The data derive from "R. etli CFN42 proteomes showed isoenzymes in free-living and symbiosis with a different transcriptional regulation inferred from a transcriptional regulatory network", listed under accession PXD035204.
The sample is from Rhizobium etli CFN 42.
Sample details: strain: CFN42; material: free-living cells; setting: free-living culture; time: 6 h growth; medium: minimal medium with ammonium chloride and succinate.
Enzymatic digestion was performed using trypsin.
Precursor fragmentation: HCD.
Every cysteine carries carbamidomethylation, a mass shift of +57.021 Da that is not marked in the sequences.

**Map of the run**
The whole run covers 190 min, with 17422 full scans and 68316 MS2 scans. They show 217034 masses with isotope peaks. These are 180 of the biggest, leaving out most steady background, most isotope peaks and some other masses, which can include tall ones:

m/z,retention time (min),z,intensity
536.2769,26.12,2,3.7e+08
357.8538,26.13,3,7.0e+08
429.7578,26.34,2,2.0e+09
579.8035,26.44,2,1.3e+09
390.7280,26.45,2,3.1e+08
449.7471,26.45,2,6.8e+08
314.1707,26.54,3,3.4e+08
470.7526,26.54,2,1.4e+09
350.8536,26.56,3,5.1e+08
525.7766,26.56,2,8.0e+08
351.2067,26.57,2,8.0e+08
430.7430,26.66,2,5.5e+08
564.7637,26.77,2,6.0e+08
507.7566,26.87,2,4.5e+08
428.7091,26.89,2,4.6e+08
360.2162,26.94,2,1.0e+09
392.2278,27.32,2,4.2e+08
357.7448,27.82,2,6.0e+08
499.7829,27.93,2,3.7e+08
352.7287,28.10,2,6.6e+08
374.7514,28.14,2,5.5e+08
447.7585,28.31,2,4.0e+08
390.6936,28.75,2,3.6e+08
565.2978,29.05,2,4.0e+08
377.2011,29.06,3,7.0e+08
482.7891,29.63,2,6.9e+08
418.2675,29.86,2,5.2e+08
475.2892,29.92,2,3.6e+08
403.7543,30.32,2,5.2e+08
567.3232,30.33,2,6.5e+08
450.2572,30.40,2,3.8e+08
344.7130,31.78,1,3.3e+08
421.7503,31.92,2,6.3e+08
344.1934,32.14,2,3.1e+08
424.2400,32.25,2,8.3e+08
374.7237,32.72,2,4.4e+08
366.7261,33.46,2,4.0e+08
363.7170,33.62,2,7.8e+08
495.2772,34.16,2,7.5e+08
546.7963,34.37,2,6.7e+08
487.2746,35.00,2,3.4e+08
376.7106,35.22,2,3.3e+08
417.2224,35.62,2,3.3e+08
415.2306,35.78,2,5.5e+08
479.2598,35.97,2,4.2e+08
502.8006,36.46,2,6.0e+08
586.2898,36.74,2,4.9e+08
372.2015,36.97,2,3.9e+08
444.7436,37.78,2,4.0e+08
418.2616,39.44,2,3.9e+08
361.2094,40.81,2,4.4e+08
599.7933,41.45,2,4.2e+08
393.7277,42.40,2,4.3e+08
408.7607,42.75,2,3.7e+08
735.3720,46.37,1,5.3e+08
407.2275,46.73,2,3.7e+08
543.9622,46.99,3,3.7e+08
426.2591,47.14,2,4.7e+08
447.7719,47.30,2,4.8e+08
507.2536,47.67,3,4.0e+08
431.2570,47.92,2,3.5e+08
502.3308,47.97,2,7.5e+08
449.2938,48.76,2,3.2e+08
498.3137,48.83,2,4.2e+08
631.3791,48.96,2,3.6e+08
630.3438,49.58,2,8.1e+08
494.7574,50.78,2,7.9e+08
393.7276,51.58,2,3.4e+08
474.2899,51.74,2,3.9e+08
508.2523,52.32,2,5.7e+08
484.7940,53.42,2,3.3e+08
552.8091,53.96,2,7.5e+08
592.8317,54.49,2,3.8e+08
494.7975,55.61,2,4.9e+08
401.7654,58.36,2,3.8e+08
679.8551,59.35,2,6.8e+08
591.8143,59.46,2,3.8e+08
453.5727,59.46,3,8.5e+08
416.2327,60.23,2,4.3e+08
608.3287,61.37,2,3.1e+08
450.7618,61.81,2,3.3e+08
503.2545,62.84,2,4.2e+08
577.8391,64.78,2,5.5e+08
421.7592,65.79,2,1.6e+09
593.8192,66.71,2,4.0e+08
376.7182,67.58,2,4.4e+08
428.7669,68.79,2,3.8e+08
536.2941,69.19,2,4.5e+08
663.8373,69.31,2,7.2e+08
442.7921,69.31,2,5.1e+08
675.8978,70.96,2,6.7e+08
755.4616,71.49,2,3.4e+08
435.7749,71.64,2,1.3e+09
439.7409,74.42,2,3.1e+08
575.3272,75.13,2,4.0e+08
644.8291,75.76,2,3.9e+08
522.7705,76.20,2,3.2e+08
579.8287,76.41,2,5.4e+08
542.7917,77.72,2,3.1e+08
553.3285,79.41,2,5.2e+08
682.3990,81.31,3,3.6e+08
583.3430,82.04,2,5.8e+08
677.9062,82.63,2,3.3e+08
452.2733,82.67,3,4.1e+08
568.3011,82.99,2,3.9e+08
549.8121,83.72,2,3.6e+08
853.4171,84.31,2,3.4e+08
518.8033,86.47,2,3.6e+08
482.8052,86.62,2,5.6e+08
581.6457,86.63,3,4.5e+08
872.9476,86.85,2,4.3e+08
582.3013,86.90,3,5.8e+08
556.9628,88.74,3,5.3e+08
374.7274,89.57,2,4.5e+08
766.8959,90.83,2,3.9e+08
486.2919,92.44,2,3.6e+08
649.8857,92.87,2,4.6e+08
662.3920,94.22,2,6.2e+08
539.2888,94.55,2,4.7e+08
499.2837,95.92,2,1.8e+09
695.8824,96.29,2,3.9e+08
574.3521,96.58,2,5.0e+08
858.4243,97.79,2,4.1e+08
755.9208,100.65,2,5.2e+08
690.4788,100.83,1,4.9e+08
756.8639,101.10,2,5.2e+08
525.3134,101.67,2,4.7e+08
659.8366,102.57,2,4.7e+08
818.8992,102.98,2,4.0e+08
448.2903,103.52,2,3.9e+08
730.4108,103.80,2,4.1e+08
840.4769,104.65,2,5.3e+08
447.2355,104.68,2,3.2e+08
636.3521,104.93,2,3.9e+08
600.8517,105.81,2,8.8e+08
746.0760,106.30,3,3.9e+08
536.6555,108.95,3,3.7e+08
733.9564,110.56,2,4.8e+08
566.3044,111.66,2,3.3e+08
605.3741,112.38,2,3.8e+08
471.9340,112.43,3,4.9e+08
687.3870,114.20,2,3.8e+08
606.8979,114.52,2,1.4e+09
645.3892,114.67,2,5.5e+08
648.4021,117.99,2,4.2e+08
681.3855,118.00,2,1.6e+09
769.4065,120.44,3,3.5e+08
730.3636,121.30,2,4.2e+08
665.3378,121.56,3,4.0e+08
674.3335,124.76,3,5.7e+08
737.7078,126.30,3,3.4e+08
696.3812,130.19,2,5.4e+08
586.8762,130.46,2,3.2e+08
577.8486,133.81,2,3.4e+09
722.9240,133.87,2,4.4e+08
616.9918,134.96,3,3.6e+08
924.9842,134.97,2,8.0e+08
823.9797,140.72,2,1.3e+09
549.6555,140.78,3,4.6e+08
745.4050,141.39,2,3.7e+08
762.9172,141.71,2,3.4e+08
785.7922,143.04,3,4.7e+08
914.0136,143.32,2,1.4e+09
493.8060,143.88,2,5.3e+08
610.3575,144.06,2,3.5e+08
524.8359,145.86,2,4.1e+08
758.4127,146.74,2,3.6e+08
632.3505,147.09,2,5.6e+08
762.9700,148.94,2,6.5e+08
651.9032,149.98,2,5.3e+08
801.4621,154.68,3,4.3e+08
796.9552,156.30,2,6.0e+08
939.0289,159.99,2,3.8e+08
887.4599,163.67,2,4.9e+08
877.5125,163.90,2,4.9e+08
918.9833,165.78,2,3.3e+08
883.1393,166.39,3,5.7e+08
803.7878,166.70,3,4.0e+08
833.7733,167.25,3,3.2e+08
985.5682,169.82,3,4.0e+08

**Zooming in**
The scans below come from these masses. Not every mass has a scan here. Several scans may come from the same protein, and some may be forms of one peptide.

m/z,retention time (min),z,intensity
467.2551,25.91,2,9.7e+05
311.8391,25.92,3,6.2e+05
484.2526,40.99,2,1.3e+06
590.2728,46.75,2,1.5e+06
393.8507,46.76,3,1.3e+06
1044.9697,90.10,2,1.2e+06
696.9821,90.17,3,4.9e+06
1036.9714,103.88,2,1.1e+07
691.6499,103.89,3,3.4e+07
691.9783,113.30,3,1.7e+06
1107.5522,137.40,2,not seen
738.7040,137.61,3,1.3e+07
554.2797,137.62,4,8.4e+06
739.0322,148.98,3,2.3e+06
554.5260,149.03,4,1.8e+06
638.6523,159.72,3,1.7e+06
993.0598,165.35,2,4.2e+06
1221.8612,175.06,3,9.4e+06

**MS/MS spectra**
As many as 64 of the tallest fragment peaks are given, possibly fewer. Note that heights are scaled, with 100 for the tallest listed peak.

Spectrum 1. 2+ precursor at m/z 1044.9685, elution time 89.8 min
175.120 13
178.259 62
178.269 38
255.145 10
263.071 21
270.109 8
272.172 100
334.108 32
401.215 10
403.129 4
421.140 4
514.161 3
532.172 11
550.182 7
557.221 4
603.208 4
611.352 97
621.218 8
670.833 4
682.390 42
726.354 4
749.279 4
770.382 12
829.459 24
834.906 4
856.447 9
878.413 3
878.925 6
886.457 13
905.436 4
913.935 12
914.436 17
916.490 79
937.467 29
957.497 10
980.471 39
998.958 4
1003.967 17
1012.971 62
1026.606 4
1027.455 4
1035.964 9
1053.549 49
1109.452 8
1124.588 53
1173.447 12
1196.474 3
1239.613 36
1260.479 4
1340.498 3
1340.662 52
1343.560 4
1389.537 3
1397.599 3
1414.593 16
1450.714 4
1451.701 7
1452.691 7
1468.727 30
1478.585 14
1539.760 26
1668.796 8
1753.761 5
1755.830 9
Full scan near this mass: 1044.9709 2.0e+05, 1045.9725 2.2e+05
Proposed peptide: M[Oxidation]DASEAQTDAHSFAPLEPR, 0.99
Protein: Catalase-peroxidase (katG, Q2JZT8)
Ion assignments: 175.120 is y1; 272.172 is y2; 401.215 is y3; 611.352 is y5; 682.390 is y6; 829.459 is y7; 916.490 is y8; 1053.549 is y9; 1124.588 is y10; 1239.613 is y11; 1340.662 is y12; 670.833 is y12++; 1468.727 is y13; 1539.760 is y14; 770.382 is y14++; 1668.796 is y15; 834.906 is y15++; 1755.830 is y16; 878.413 is y16++; 913.935 is y17++; 263.071 is b2; 334.108 is b3; 421.140 is b4; 550.182 is b5; 621.218 is b6; 749.279 is b7; 1173.447 is b11; 1260.479 is b12; 1478.585 is b14; 255.145 is y2-NH3; 1450.714 is y13-H2O; 1451.701 is y13-NH3; 726.354 is y13-NH3++; 270.109 is b3-CH4SO; 403.129 is b4-H2O; 532.172 is b5-H2O; 557.221 is b6-CH4SO; 603.208 is b6-H2O; 1109.452 is b11-CH4SO; 1343.560 is b13-CH4SO; 1389.537 is b13-H2O; 1414.593 is b14-CH4SO; 1753.761 is b17-CH4SO; 1012.971 is parent-CH4SO++; 1035.964 is parent-H2O++; 914.436 is y17++ isotope

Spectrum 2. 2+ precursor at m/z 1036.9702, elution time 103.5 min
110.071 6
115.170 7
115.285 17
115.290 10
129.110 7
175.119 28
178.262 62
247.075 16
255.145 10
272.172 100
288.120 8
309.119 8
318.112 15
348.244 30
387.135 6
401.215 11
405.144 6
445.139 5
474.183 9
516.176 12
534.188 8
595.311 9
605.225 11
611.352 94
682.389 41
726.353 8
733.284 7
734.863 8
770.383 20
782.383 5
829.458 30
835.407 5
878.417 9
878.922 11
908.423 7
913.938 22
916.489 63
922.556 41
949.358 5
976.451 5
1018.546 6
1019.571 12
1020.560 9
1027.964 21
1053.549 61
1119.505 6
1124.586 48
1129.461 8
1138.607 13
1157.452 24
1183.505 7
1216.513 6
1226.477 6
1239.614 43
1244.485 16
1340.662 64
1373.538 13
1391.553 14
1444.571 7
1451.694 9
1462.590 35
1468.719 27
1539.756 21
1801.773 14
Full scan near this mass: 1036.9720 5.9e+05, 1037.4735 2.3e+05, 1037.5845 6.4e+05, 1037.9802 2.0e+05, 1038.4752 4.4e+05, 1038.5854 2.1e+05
Compared with scan 1, this peptide measures about 16.00 Da lighter. The peaks in common include that scan's y10, y11, y12, y13, y14, y14++, y16++ and y17++. Moved by the same mass: scan 1's b2 to 247.075, b3 to 318.112, b4 to 405.144, b5 to 534.188, b6 to 605.225.
Proposed peptide: MDASEAQTDAHSFAPLEPR, 0.99
Protein: Catalase-peroxidase (katG, Q2JZT8)
Ion assignments: 175.119 is y1; 272.172 is y2; 401.215 is y3; 611.352 is y5; 682.389 is y6; 829.458 is y7; 916.489 is y8; 1053.549 is y9; 1124.586 is y10; 1239.614 is y11; 1340.662 is y12; 1468.719 is y13; 734.863 is y13++; 1539.756 is y14; 770.383 is y14++; 878.417 is y16++; 913.938 is y17++; 247.075 is b2; 318.112 is b3; 405.144 is b4; 534.188 is b5; 605.225 is b6; 733.284 is b7; 949.358 is b9; 1157.452 is b11; 1244.485 is b12; 1391.553 is b13; 1462.590 is b14; 1801.773 is b17; 255.145 is y2-NH3; 1451.694 is y13-NH3; 726.353 is y13-NH3++; 387.135 is b4-H2O; 516.176 is b5-H2O; 1226.477 is b12-H2O; 1373.538 is b13-H2O; 1444.571 is b14-H2O; 1129.461 is a11; 1027.964 is parent-H2O++; 288.120 is internal ASE; 110.071 is immonium H; 878.922 is y16++ isotope

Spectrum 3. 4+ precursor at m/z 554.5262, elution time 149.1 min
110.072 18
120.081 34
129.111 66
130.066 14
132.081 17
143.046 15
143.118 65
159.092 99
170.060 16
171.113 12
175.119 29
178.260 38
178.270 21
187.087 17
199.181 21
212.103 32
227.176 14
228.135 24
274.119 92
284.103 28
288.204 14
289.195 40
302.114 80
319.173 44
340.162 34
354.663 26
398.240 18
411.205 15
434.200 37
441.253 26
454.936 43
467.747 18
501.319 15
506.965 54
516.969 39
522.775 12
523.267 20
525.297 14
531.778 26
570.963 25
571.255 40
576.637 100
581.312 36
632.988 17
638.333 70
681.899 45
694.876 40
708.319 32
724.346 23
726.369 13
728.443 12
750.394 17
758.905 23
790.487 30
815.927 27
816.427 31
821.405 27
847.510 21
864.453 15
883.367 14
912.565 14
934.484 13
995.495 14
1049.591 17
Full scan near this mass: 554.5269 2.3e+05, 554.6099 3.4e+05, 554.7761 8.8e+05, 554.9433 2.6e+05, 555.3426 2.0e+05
Proposed peptide: DWWPNQLNVQILHHN[Deamidated]SGR, 0.99
Protein: Catalase-peroxidase (katG, Q2JZT8)
Ion assignments: 175.119 is y1; 319.173 is y3; 434.200 is y4; 571.255 is y5; 708.319 is y6; 354.663 is y6++; 821.405 is y7; 411.205 is y7++; 934.484 is y8; 467.747 is y8++; 531.778 is y9++; 581.312 is y10++; 638.333 is y11++; 694.876 is y12++; 758.905 is y13++; 815.927 is y14++; 864.453 is y15++; 576.637 is y15+++; 302.114 is b2; 522.775 is y9-H2O++; 523.267 is y9-NH3++; 750.394 is y13-NH3++; 284.103 is b2-H2O; 274.119 is a2; 199.181 is internal IL-CO; 212.103 is internal PN; 227.176 is internal IL; 228.135 is internal LN; 340.162 is internal PNQ; 110.072 is immonium H; 159.092 is immonium W; 816.427 is y14++ isotope

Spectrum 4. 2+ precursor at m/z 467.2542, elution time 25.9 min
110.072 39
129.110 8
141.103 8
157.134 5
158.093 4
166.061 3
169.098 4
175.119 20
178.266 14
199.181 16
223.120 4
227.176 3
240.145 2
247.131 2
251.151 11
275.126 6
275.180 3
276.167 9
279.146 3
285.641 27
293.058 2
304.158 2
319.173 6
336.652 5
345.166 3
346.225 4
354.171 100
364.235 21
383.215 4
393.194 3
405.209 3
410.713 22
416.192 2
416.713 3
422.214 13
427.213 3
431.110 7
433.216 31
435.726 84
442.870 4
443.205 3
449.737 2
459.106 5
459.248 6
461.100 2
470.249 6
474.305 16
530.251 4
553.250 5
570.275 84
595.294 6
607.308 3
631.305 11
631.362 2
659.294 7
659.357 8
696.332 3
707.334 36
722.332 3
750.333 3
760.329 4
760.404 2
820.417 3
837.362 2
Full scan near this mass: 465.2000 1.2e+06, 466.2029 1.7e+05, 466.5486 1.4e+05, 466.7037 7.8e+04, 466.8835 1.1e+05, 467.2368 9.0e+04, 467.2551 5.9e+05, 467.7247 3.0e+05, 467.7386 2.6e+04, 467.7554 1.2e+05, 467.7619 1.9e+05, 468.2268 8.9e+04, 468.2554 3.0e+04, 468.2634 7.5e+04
Proposed peptide: ILHHNSGR, 0.99
Protein: Catalase-peroxidase (katG, Q2JZT8)
Ion assignments: 175.119 is y1; 319.173 is y3; 433.216 is y4; 570.275 is y5; 285.641 is y5++; 707.334 is y6; 354.171 is y6++; 820.417 is y7; 410.713 is y7++; 227.176 is b2; 364.235 is b3; 251.151 is b4++; 158.093 is y1-NH3; 416.192 is y4-NH3; 553.250 is y5-NH3; 345.166 is y6-H2O++; 346.225 is b3-H2O; 199.181 is a2; 247.131 is internal HH-CO; 275.126 is internal HH; 110.072 is immonium H

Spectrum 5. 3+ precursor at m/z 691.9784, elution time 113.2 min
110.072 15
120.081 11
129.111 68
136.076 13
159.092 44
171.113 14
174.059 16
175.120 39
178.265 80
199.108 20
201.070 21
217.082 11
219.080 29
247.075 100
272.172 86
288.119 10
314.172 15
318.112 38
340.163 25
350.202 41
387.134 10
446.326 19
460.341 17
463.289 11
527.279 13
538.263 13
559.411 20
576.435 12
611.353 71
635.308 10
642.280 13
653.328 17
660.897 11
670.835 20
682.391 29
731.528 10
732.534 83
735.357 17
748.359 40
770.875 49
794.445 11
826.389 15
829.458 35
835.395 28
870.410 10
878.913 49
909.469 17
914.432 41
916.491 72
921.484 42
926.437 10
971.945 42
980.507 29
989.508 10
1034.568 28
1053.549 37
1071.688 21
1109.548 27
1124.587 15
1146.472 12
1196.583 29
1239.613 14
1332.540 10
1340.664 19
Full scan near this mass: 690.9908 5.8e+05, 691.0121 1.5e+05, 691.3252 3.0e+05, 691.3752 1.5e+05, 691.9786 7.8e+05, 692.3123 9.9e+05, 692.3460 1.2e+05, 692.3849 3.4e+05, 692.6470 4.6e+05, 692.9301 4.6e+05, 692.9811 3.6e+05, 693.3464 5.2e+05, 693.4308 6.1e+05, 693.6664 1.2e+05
Relative to scan 2, the neutral mass is about 0.99 Da heavier. Shared peaks include that scan's y5, y6, y7, y8, y9, y10, y11 and y12. Shifted by that mass, divided by the ion's charge: scan 2's y13++ to 735.357, y14++ to 770.875, y16++ to 878.913, y17++ to 914.432.
Proposed peptide: MDASEAQ[Deamidated]TDAHSFAPLEPR, 0.99
Protein: Catalase-peroxidase (katG, Q2JZT8)
Ion assignments: 175.120 is y1; 272.172 is y2; 611.353 is y5; 682.391 is y6; 829.458 is y7; 916.491 is y8; 1053.549 is y9; 527.279 is y9++; 1124.587 is y10; 1239.613 is y11; 1340.664 is y12; 670.835 is y12++; 735.357 is y13++; 770.875 is y14++; 835.395 is y15++; 878.913 is y16++; 914.432 is y17++; 971.945 is y18++; 247.075 is b2; 318.112 is b3; 826.389 is y15-H2O++; 387.134 is b4-H2O; 219.080 is a2; 217.082 is internal SE; 288.119 is internal ASE; 110.072 is immonium H; 120.081 is immonium F

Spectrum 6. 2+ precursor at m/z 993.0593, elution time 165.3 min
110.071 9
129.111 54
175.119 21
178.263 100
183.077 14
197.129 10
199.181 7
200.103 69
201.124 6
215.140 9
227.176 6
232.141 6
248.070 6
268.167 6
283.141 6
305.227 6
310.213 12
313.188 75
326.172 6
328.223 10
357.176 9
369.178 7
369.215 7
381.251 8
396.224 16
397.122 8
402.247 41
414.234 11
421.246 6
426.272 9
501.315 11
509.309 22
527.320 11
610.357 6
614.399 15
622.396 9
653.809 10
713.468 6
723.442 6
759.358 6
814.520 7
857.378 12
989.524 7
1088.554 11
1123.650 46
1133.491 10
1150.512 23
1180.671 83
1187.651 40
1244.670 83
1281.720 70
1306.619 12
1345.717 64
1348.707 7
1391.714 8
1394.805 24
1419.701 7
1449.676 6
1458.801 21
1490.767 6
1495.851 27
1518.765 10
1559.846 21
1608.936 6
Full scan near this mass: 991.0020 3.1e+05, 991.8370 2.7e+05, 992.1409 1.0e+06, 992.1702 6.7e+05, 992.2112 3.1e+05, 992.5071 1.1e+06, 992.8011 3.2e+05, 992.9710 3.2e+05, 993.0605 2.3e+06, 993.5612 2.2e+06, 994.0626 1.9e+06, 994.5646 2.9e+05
Proposed peptide: AQLLTLTGPEM[Oxidation]TVLVGGLR, 0.99
Protein: Catalase-peroxidase (katG, Q2JZT8)
Ion assignments: 175.119 is y1; 402.247 is y4; 501.315 is y5; 614.399 is y6; 713.468 is y7; 814.520 is y8; 1187.651 is y11; 1244.670 is y12; 1345.717 is y13; 1458.801 is y14; 1559.846 is y15; 200.103 is b2; 313.188 is b3; 426.272 is b4; 527.320 is b5; 1123.650 is y11-CH4SO; 1180.671 is y12-CH4SO; 1281.720 is y13-CH4SO; 1394.805 is y14-CH4SO; 1495.851 is y15-CH4SO; 1608.936 is y16-CH4SO; 183.077 is b2-NH3; 509.309 is b5-H2O; 622.396 is b6-H2O; 723.442 is b7-H2O; 197.129 is internal LT-H2O; 199.181 is internal LL-CO; 201.124 is internal TV; 215.140 is internal LT; 227.176 is internal LL; 310.213 is internal LLT-H2O; 328.223 is internal LLT; 369.215 is internal LTGP

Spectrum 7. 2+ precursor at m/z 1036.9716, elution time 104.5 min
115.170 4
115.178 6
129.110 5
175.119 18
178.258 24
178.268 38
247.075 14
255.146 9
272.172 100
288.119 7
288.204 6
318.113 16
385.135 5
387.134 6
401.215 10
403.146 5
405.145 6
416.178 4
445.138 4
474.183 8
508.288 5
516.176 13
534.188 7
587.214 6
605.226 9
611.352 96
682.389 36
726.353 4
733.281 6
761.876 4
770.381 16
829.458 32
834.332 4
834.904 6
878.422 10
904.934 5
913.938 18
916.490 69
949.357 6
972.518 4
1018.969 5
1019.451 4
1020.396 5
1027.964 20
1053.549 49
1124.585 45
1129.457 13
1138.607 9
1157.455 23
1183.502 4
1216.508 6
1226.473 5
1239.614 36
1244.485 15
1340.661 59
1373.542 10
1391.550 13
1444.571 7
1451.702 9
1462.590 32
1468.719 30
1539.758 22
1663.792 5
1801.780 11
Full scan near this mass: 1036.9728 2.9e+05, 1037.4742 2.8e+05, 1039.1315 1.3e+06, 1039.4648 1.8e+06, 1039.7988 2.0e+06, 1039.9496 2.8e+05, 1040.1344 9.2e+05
The same precursor as scan 2. Shared peaks include scan 2's y10, y11, y12, y13, y14, y14++, y16++ and y17++.
Proposed peptide: MDASEAQTDAHSFAPLEPR, 0.99
Protein: Catalase-peroxidase (katG, Q2JZT8)
Ion assignments: 175.119 is y1; 272.172 is y2; 401.215 is y3; 611.352 is y5; 682.389 is y6; 829.458 is y7; 916.490 is y8; 1053.549 is y9; 1124.585 is y10; 1239.614 is y11; 1340.661 is y12; 1468.719 is y13; 1539.758 is y14; 770.381 is y14++; 834.904 is y15++; 878.422 is y16++; 913.938 is y17++; 247.075 is b2; 318.113 is b3; 405.145 is b4; 534.188 is b5; 605.226 is b6; 733.281 is b7; 834.332 is b8; 949.357 is b9; 1020.396 is b10; 1157.455 is b11; 1244.485 is b12; 1391.550 is b13; 1462.590 is b14; 1801.780 is b17; 255.146 is y2-NH3; 1451.702 is y13-NH3; 726.353 is y13-NH3++; 761.876 is y14-NH3++; 904.934 is y17-H2O++; 387.134 is b4-H2O; 516.176 is b5-H2O; 587.214 is b6-H2O; 1226.473 is b12-H2O; 1373.542 is b13-H2O; 1444.571 is b14-H2O; 1129.457 is a11; 1027.964 is parent-H2O++; 288.119 is internal ASE; 403.146 is internal DASE; 416.178 is internal SEAQ

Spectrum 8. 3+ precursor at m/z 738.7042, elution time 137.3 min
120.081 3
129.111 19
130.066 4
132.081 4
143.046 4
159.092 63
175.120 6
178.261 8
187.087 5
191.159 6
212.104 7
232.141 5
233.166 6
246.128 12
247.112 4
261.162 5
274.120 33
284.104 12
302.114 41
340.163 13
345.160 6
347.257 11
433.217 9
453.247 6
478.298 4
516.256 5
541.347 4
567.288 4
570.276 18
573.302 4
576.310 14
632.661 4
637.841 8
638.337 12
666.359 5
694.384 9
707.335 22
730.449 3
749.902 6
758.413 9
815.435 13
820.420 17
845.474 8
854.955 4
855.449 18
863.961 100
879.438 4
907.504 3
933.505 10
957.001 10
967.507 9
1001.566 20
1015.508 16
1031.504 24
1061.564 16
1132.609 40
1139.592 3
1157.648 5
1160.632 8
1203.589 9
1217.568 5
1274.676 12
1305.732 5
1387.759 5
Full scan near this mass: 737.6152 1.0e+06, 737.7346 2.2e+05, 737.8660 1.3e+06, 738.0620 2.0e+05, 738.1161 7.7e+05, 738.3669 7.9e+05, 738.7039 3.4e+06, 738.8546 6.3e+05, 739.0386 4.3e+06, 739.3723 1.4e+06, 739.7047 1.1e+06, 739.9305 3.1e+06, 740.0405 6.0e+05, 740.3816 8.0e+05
Compared with scan 3, the neutral mass is about 0.98 Da lighter. Shared peaks include that scan's b2 and y1. Moved by the same mass: that scan's y4 to 433.217, y5 to 570.276, y6 to 707.335, y7 to 820.420, y8 to 933.505.
Proposed peptide: DWWPNQLNVQILHHNSGR, 0.99
Protein: Catalase-peroxidase (katG, Q2JZT8)
Ion assignments: 175.120 is y1; 232.141 is y2; 433.217 is y4; 570.276 is y5; 707.335 is y6; 820.420 is y7; 933.505 is y8; 1061.564 is y9; 1160.632 is y10; 1274.676 is y11; 637.841 is y11++; 1387.759 is y12; 694.384 is y12++; 758.413 is y13++; 815.435 is y14++; 863.961 is y15++; 576.310 is y15+++; 957.001 is y16++; 638.337 is y16+++; 302.114 is b2; 749.902 is y13-NH3++; 854.955 is y15-H2O++; 855.449 is y15-NH3++; 284.104 is b2-H2O; 274.120 is a2; 212.104 is internal PN; 340.163 is internal PNQ; 453.247 is internal PNQL; 567.288 is internal PNQLN; 666.359 is internal PNQLNV; 159.092 is immonium W

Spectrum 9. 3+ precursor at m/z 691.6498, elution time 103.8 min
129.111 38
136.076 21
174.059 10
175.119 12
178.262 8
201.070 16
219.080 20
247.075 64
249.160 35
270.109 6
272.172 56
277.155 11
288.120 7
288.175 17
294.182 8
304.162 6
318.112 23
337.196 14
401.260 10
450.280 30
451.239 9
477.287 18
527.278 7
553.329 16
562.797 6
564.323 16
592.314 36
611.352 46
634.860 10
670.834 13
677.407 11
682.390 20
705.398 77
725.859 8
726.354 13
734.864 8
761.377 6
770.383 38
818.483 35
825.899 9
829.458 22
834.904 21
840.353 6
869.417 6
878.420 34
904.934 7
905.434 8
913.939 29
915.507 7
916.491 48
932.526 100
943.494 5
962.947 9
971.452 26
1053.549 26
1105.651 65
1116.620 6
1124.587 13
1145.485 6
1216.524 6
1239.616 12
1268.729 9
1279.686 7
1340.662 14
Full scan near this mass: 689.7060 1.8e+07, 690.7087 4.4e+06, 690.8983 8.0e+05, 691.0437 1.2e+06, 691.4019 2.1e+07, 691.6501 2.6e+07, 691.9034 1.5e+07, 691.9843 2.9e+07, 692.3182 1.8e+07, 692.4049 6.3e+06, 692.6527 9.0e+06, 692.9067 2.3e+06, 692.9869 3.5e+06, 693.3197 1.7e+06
Same neutral mass as scan 7, at another charge. The peaks in common include that scan's y9, y10, y11, y12, y14++, y15++, y16++ and y17++.
Proposed peptide: MDASEAQTDAHSFAPLEPR, 0.99
Protein: Catalase-peroxidase (katG, Q2JZT8)
Ion assignments: 175.119 is y1; 272.172 is y2; 611.352 is y5; 682.390 is y6; 829.458 is y7; 916.491 is y8; 1053.549 is y9; 527.278 is y9++; 1124.587 is y10; 562.797 is y10++; 1239.616 is y11; 1340.662 is y12; 670.834 is y12++; 734.864 is y13++; 770.383 is y14++; 834.904 is y15++; 878.420 is y16++; 913.939 is y17++; 971.452 is y18++; 247.075 is b2; 318.112 is b3; 725.859 is y13-H2O++; 726.354 is y13-NH3++; 761.377 is y14-H2O++; 825.899 is y15-H2O++; 869.417 is y16-H2O++; 904.934 is y17-H2O++; 905.434 is y17-NH3++; 962.947 is y18-NH3++; 219.080 is a2; 270.109 is internal ASE-H2O; 288.120 is internal ASE

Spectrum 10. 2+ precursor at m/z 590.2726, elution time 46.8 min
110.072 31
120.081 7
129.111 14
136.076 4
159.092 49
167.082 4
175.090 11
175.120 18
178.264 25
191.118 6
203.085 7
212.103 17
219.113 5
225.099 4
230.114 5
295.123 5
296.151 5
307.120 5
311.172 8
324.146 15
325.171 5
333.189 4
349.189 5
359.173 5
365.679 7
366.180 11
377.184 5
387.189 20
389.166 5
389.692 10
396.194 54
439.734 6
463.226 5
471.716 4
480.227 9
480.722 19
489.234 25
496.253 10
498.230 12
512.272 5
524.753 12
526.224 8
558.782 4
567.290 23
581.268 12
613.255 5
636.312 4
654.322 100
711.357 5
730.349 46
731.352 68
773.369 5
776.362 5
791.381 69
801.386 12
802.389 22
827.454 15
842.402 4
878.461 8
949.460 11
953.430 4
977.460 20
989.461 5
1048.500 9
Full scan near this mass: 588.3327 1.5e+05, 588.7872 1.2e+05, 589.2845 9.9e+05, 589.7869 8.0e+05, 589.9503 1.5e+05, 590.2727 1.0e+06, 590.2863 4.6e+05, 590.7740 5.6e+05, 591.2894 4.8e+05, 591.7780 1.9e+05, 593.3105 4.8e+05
Proposed peptide: MAWHSAGTYR, 0.99
Protein: Catalase-peroxidase (katG, Q2JZT8)
Ion assignments: 175.120 is y1; 496.253 is y4; 567.290 is y5; 654.322 is y6; 791.381 is y7; 396.194 is y7++; 977.460 is y8; 489.234 is y8++; 1048.500 is y9; 524.753 is y9++; 203.085 is b2; 389.166 is b3; 526.224 is b4; 613.255 is b5; 636.312 is y6-H2O; 773.369 is y7-H2O; 387.189 is y7-H2O++; 480.227 is y8-H2O++; 480.722 is y8-NH3++; 175.090 is a2; 498.230 is a4; 581.268 is parent-H2O++; 225.099 is internal HS; 296.151 is internal WH-CO; 324.146 is internal WH; 110.072 is immonium H; 136.076 is immonium Y; 159.092 is immonium W
Probably mixed in: ASAFAPANDASR, charge 2, m/z 589.28; its peaks: 230.114 is b3; 333.189 is y3; 377.184 is b4; 730.349 is b8; 801.386 is y8

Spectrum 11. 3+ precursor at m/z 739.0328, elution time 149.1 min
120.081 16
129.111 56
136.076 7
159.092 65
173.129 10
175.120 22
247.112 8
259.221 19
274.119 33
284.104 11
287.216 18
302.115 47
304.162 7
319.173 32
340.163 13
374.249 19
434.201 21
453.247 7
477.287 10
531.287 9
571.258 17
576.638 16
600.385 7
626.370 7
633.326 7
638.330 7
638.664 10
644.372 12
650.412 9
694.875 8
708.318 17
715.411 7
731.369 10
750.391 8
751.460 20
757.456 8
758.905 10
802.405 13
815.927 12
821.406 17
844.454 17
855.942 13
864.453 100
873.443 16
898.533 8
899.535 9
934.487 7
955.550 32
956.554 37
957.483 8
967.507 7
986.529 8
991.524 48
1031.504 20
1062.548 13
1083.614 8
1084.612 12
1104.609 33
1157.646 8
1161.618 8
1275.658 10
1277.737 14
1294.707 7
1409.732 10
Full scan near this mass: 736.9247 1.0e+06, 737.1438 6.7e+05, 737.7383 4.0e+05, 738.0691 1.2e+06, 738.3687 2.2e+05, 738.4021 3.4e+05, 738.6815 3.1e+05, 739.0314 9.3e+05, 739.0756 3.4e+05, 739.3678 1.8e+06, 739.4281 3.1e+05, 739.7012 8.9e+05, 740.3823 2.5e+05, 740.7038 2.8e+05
Same neutral mass as scan 3, in a different charge state and at about the same time. The peaks in common include that scan's y7, y8, y11++, y12++, y13++, y14++, y15++ and y15+++.
Proposed peptide: DWWPNQLNVQILHHN[Deamidated]SGR, 0.99
Protein: Catalase-peroxidase (katG, Q2JZT8)
Ion assignments: 175.120 is y1; 319.173 is y3; 434.201 is y4; 571.258 is y5; 708.318 is y6; 821.406 is y7; 934.487 is y8; 1062.548 is y9; 1161.618 is y10; 1275.658 is y11; 638.330 is y11++; 694.875 is y12++; 758.905 is y13++; 815.927 is y14++; 864.453 is y15++; 576.638 is y15+++; 638.664 is y16+++; 302.115 is b2; 750.391 is y13-NH3++; 855.942 is y15-NH3++; 284.104 is b2-H2O; 274.119 is a2; 340.163 is internal PNQ; 453.247 is internal PNQL; 159.092 is immonium W

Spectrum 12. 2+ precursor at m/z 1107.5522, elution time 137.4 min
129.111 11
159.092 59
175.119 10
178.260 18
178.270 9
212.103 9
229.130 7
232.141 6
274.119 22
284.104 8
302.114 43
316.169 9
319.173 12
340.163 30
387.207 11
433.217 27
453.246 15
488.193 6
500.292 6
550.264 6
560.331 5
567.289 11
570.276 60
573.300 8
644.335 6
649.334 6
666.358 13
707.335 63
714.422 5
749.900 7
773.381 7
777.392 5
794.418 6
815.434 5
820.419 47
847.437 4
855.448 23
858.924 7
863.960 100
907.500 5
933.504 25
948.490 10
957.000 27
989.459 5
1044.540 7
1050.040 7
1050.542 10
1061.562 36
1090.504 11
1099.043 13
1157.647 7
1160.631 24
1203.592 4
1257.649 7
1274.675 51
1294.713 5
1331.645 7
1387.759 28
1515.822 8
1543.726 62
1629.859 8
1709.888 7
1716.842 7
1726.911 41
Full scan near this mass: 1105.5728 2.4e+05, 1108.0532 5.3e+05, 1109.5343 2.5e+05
The same neutral mass as scan 8, at another charge and at about the same time. Recurring here: that scan's y8, y9, y10, y11, y12, y14++, y15++ and y16++.
Proposed peptide: DWWPNQLNVQILHHNSGR, 0.99
Protein: Catalase-peroxidase (katG, Q2JZT8)
Ion assignments: 175.119 is y1; 232.141 is y2; 319.173 is y3; 433.217 is y4; 570.276 is y5; 707.335 is y6; 820.419 is y7; 933.504 is y8; 1061.562 is y9; 1160.631 is y10; 1274.675 is y11; 1387.759 is y12; 1515.822 is y13; 1629.859 is y14; 815.434 is y14++; 1726.911 is y15; 863.960 is y15++; 957.000 is y16++; 1050.040 is y17++; 302.114 is b2; 488.193 is b3; 1044.540 is y9-NH3; 1257.649 is y11-NH3; 749.900 is y13-NH3++; 1709.888 is y15-NH3; 855.448 is y15-NH3++; 948.490 is y16-NH3++; 284.104 is b2-H2O; 274.119 is a2; 1099.043 is parent-NH3++; 212.103 is internal PN; 340.163 is internal PNQ; 453.246 is internal PNQL; 567.289 is internal PNQLN; 666.358 is internal PNQLNV; 159.092 is immonium W; 1050.542 is y17++ isotope

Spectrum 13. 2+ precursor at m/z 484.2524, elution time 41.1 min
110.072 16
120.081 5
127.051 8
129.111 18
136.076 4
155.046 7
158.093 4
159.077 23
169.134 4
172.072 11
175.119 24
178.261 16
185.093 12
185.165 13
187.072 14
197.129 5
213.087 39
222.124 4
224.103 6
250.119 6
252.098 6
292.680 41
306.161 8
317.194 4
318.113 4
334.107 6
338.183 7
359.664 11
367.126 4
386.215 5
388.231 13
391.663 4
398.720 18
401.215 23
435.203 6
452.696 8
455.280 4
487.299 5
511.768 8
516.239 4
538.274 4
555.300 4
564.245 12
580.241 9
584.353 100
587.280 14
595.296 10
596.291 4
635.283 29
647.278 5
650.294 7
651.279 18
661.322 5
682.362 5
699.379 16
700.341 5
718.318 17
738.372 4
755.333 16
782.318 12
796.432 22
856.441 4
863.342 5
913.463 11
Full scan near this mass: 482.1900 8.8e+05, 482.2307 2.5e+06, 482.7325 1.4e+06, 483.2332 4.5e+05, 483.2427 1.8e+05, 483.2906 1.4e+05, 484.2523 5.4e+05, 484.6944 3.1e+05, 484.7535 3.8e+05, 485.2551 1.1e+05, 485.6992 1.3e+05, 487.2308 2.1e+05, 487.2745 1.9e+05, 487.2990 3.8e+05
Proposed peptide: GNPDPVAAAR, 0.99
Protein: Catalase-peroxidase (katG, Q2JZT8)
Ion assignments: 175.119 is y1; 317.194 is y3; 388.231 is y4; 487.299 is y5; 584.353 is y6; 292.680 is y6++; 699.379 is y7; 796.432 is y8; 398.720 is y8++; 172.072 is b2; 158.093 is y1-NH3; 155.046 is b2-NH3; 252.098 is b3-NH3; 367.126 is b4-NH3

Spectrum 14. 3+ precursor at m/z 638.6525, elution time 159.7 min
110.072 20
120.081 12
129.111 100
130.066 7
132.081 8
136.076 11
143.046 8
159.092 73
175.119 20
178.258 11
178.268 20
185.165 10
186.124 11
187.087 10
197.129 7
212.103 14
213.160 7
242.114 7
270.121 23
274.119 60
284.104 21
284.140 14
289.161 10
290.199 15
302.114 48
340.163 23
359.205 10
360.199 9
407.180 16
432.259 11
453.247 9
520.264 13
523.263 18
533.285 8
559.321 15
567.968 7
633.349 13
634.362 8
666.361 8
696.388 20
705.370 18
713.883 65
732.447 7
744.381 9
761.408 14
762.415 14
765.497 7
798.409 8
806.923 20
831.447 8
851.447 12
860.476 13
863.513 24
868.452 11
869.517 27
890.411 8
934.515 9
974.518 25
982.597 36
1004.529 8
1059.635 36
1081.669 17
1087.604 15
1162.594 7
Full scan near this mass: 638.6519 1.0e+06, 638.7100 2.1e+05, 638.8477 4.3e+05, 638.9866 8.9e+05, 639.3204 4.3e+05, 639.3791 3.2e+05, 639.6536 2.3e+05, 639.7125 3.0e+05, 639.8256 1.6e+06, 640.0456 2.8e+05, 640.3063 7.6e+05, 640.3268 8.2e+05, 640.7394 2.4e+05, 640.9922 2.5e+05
Against scan 12, the neutral mass is about 300.15 Da lighter. Shared peaks include scan 12's b2. Moved by the same mass: that scan's y5 to 270.121 (y2 here), y6 to 407.180 (y3 here), y7 to 520.264 (y4 here), y8 to 633.349 (y5 here), y9 to 761.408 (y6 here).
Proposed peptide: DWWPNQLNVQILHHN, 0.99
Protein: Catalase-peroxidase (katG, Q2JZT8)
Ion assignments: 270.121 is y2; 407.180 is y3; 520.264 is y4; 633.349 is y5; 761.408 is y6; 860.476 is y7; 974.518 is y8; 1087.604 is y9; 713.883 is y12++; 806.923 is y13++; 302.114 is b2; 744.381 is y6-NH3; 705.370 is y12-NH3++; 798.409 is y13-NH3++; 284.104 is b2-H2O; 274.119 is a2; 212.103 is internal PN; 284.140 is internal WP; 340.163 is internal PNQ; 453.247 is internal PNQL; 666.361 is internal PNQLNV; 110.072 is immonium H; 159.092 is immonium W

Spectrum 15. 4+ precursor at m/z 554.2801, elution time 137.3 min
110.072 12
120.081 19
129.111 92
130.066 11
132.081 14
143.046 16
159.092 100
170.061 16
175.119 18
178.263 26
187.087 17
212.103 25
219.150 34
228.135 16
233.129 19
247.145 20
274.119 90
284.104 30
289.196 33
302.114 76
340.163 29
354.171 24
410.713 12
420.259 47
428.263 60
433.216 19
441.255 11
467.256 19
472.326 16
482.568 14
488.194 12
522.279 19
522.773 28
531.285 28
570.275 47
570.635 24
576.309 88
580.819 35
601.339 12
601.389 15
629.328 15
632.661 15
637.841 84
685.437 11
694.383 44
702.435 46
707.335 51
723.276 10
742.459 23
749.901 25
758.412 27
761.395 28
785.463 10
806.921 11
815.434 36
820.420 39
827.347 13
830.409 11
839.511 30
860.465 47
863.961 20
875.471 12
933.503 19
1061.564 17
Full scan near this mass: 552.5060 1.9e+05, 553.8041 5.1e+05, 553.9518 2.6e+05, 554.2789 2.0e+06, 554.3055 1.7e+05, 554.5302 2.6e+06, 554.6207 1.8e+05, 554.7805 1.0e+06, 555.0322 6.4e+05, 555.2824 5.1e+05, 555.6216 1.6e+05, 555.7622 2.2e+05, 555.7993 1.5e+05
Same neutral mass as scan 8, in a different charge state and at about the same time. Recurring here: that scan's y8, y9, y11++, y12++, y13++, y14++, y15++ and y15+++.
Proposed peptide: DWWPNQLNVQILHHNSGR, 0.99
Protein: Catalase-peroxidase (katG, Q2JZT8)
Ion assignments: 175.119 is y1; 433.216 is y4; 570.275 is y5; 707.335 is y6; 354.171 is y6++; 820.420 is y7; 410.713 is y7++; 933.503 is y8; 467.256 is y8++; 1061.564 is y9; 531.285 is y9++; 580.819 is y10++; 637.841 is y11++; 694.383 is y12++; 758.412 is y13++; 815.434 is y14++; 863.961 is y15++; 576.309 is y15+++; 302.114 is b2; 488.194 is b3; 827.347 is b6; 522.279 is y9-H2O++; 522.773 is y9-NH3++; 629.328 is y11-NH3++; 749.901 is y13-NH3++; 806.921 is y14-NH3++; 284.104 is b2-H2O; 274.119 is a2; 212.103 is internal PN; 228.135 is internal LN; 340.163 is internal PNQ; 110.072 is immonium H; 159.092 is immonium W

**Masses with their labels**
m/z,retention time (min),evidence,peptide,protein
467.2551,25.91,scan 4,ILHHNSGR,katG
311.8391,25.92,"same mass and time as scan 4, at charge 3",ILHHNSGR,katG
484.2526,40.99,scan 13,GNPDPVAAAR,katG
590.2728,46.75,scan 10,MAWHSAGTYR,katG
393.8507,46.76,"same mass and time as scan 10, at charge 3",MAWHSAGTYR,katG
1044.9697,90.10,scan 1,M[Oxidation]DASEAQTDAHSFAPLEPR,katG
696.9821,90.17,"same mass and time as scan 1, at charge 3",M[Oxidation]DASEAQTDAHSFAPLEPR,katG
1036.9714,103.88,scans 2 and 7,MDASEAQTDAHSFAPLEPR,katG
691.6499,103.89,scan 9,MDASEAQTDAHSFAPLEPR,katG
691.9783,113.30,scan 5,MDASEAQ[Deamidated]TDAHSFAPLEPR,katG
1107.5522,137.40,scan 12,DWWPNQLNVQILHHNSGR,katG
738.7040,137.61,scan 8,DWWPNQLNVQILHHNSGR,katG
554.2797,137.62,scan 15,DWWPNQLNVQILHHNSGR,katG
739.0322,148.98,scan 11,DWWPNQLNVQILHHN[Deamidated]SGR,katG
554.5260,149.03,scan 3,DWWPNQLNVQILHHN[Deamidated]SGR,katG
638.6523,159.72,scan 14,DWWPNQLNVQILHHN,katG
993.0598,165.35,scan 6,AQLLTLTGPEM[Oxidation]TVLVGGLR,katG
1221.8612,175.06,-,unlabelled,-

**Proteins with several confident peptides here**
- Scans 1, 2, 3, 4, 5, 6, 7, 8, 9, 10, 11, 12, 13, 14 and 15: 7 peptides of Catalase-peroxidase (katG, Q2JZT8). These scans cover residues 26-43, 94-103, 226-235, 559-577 and 603-621 of its 728 residues.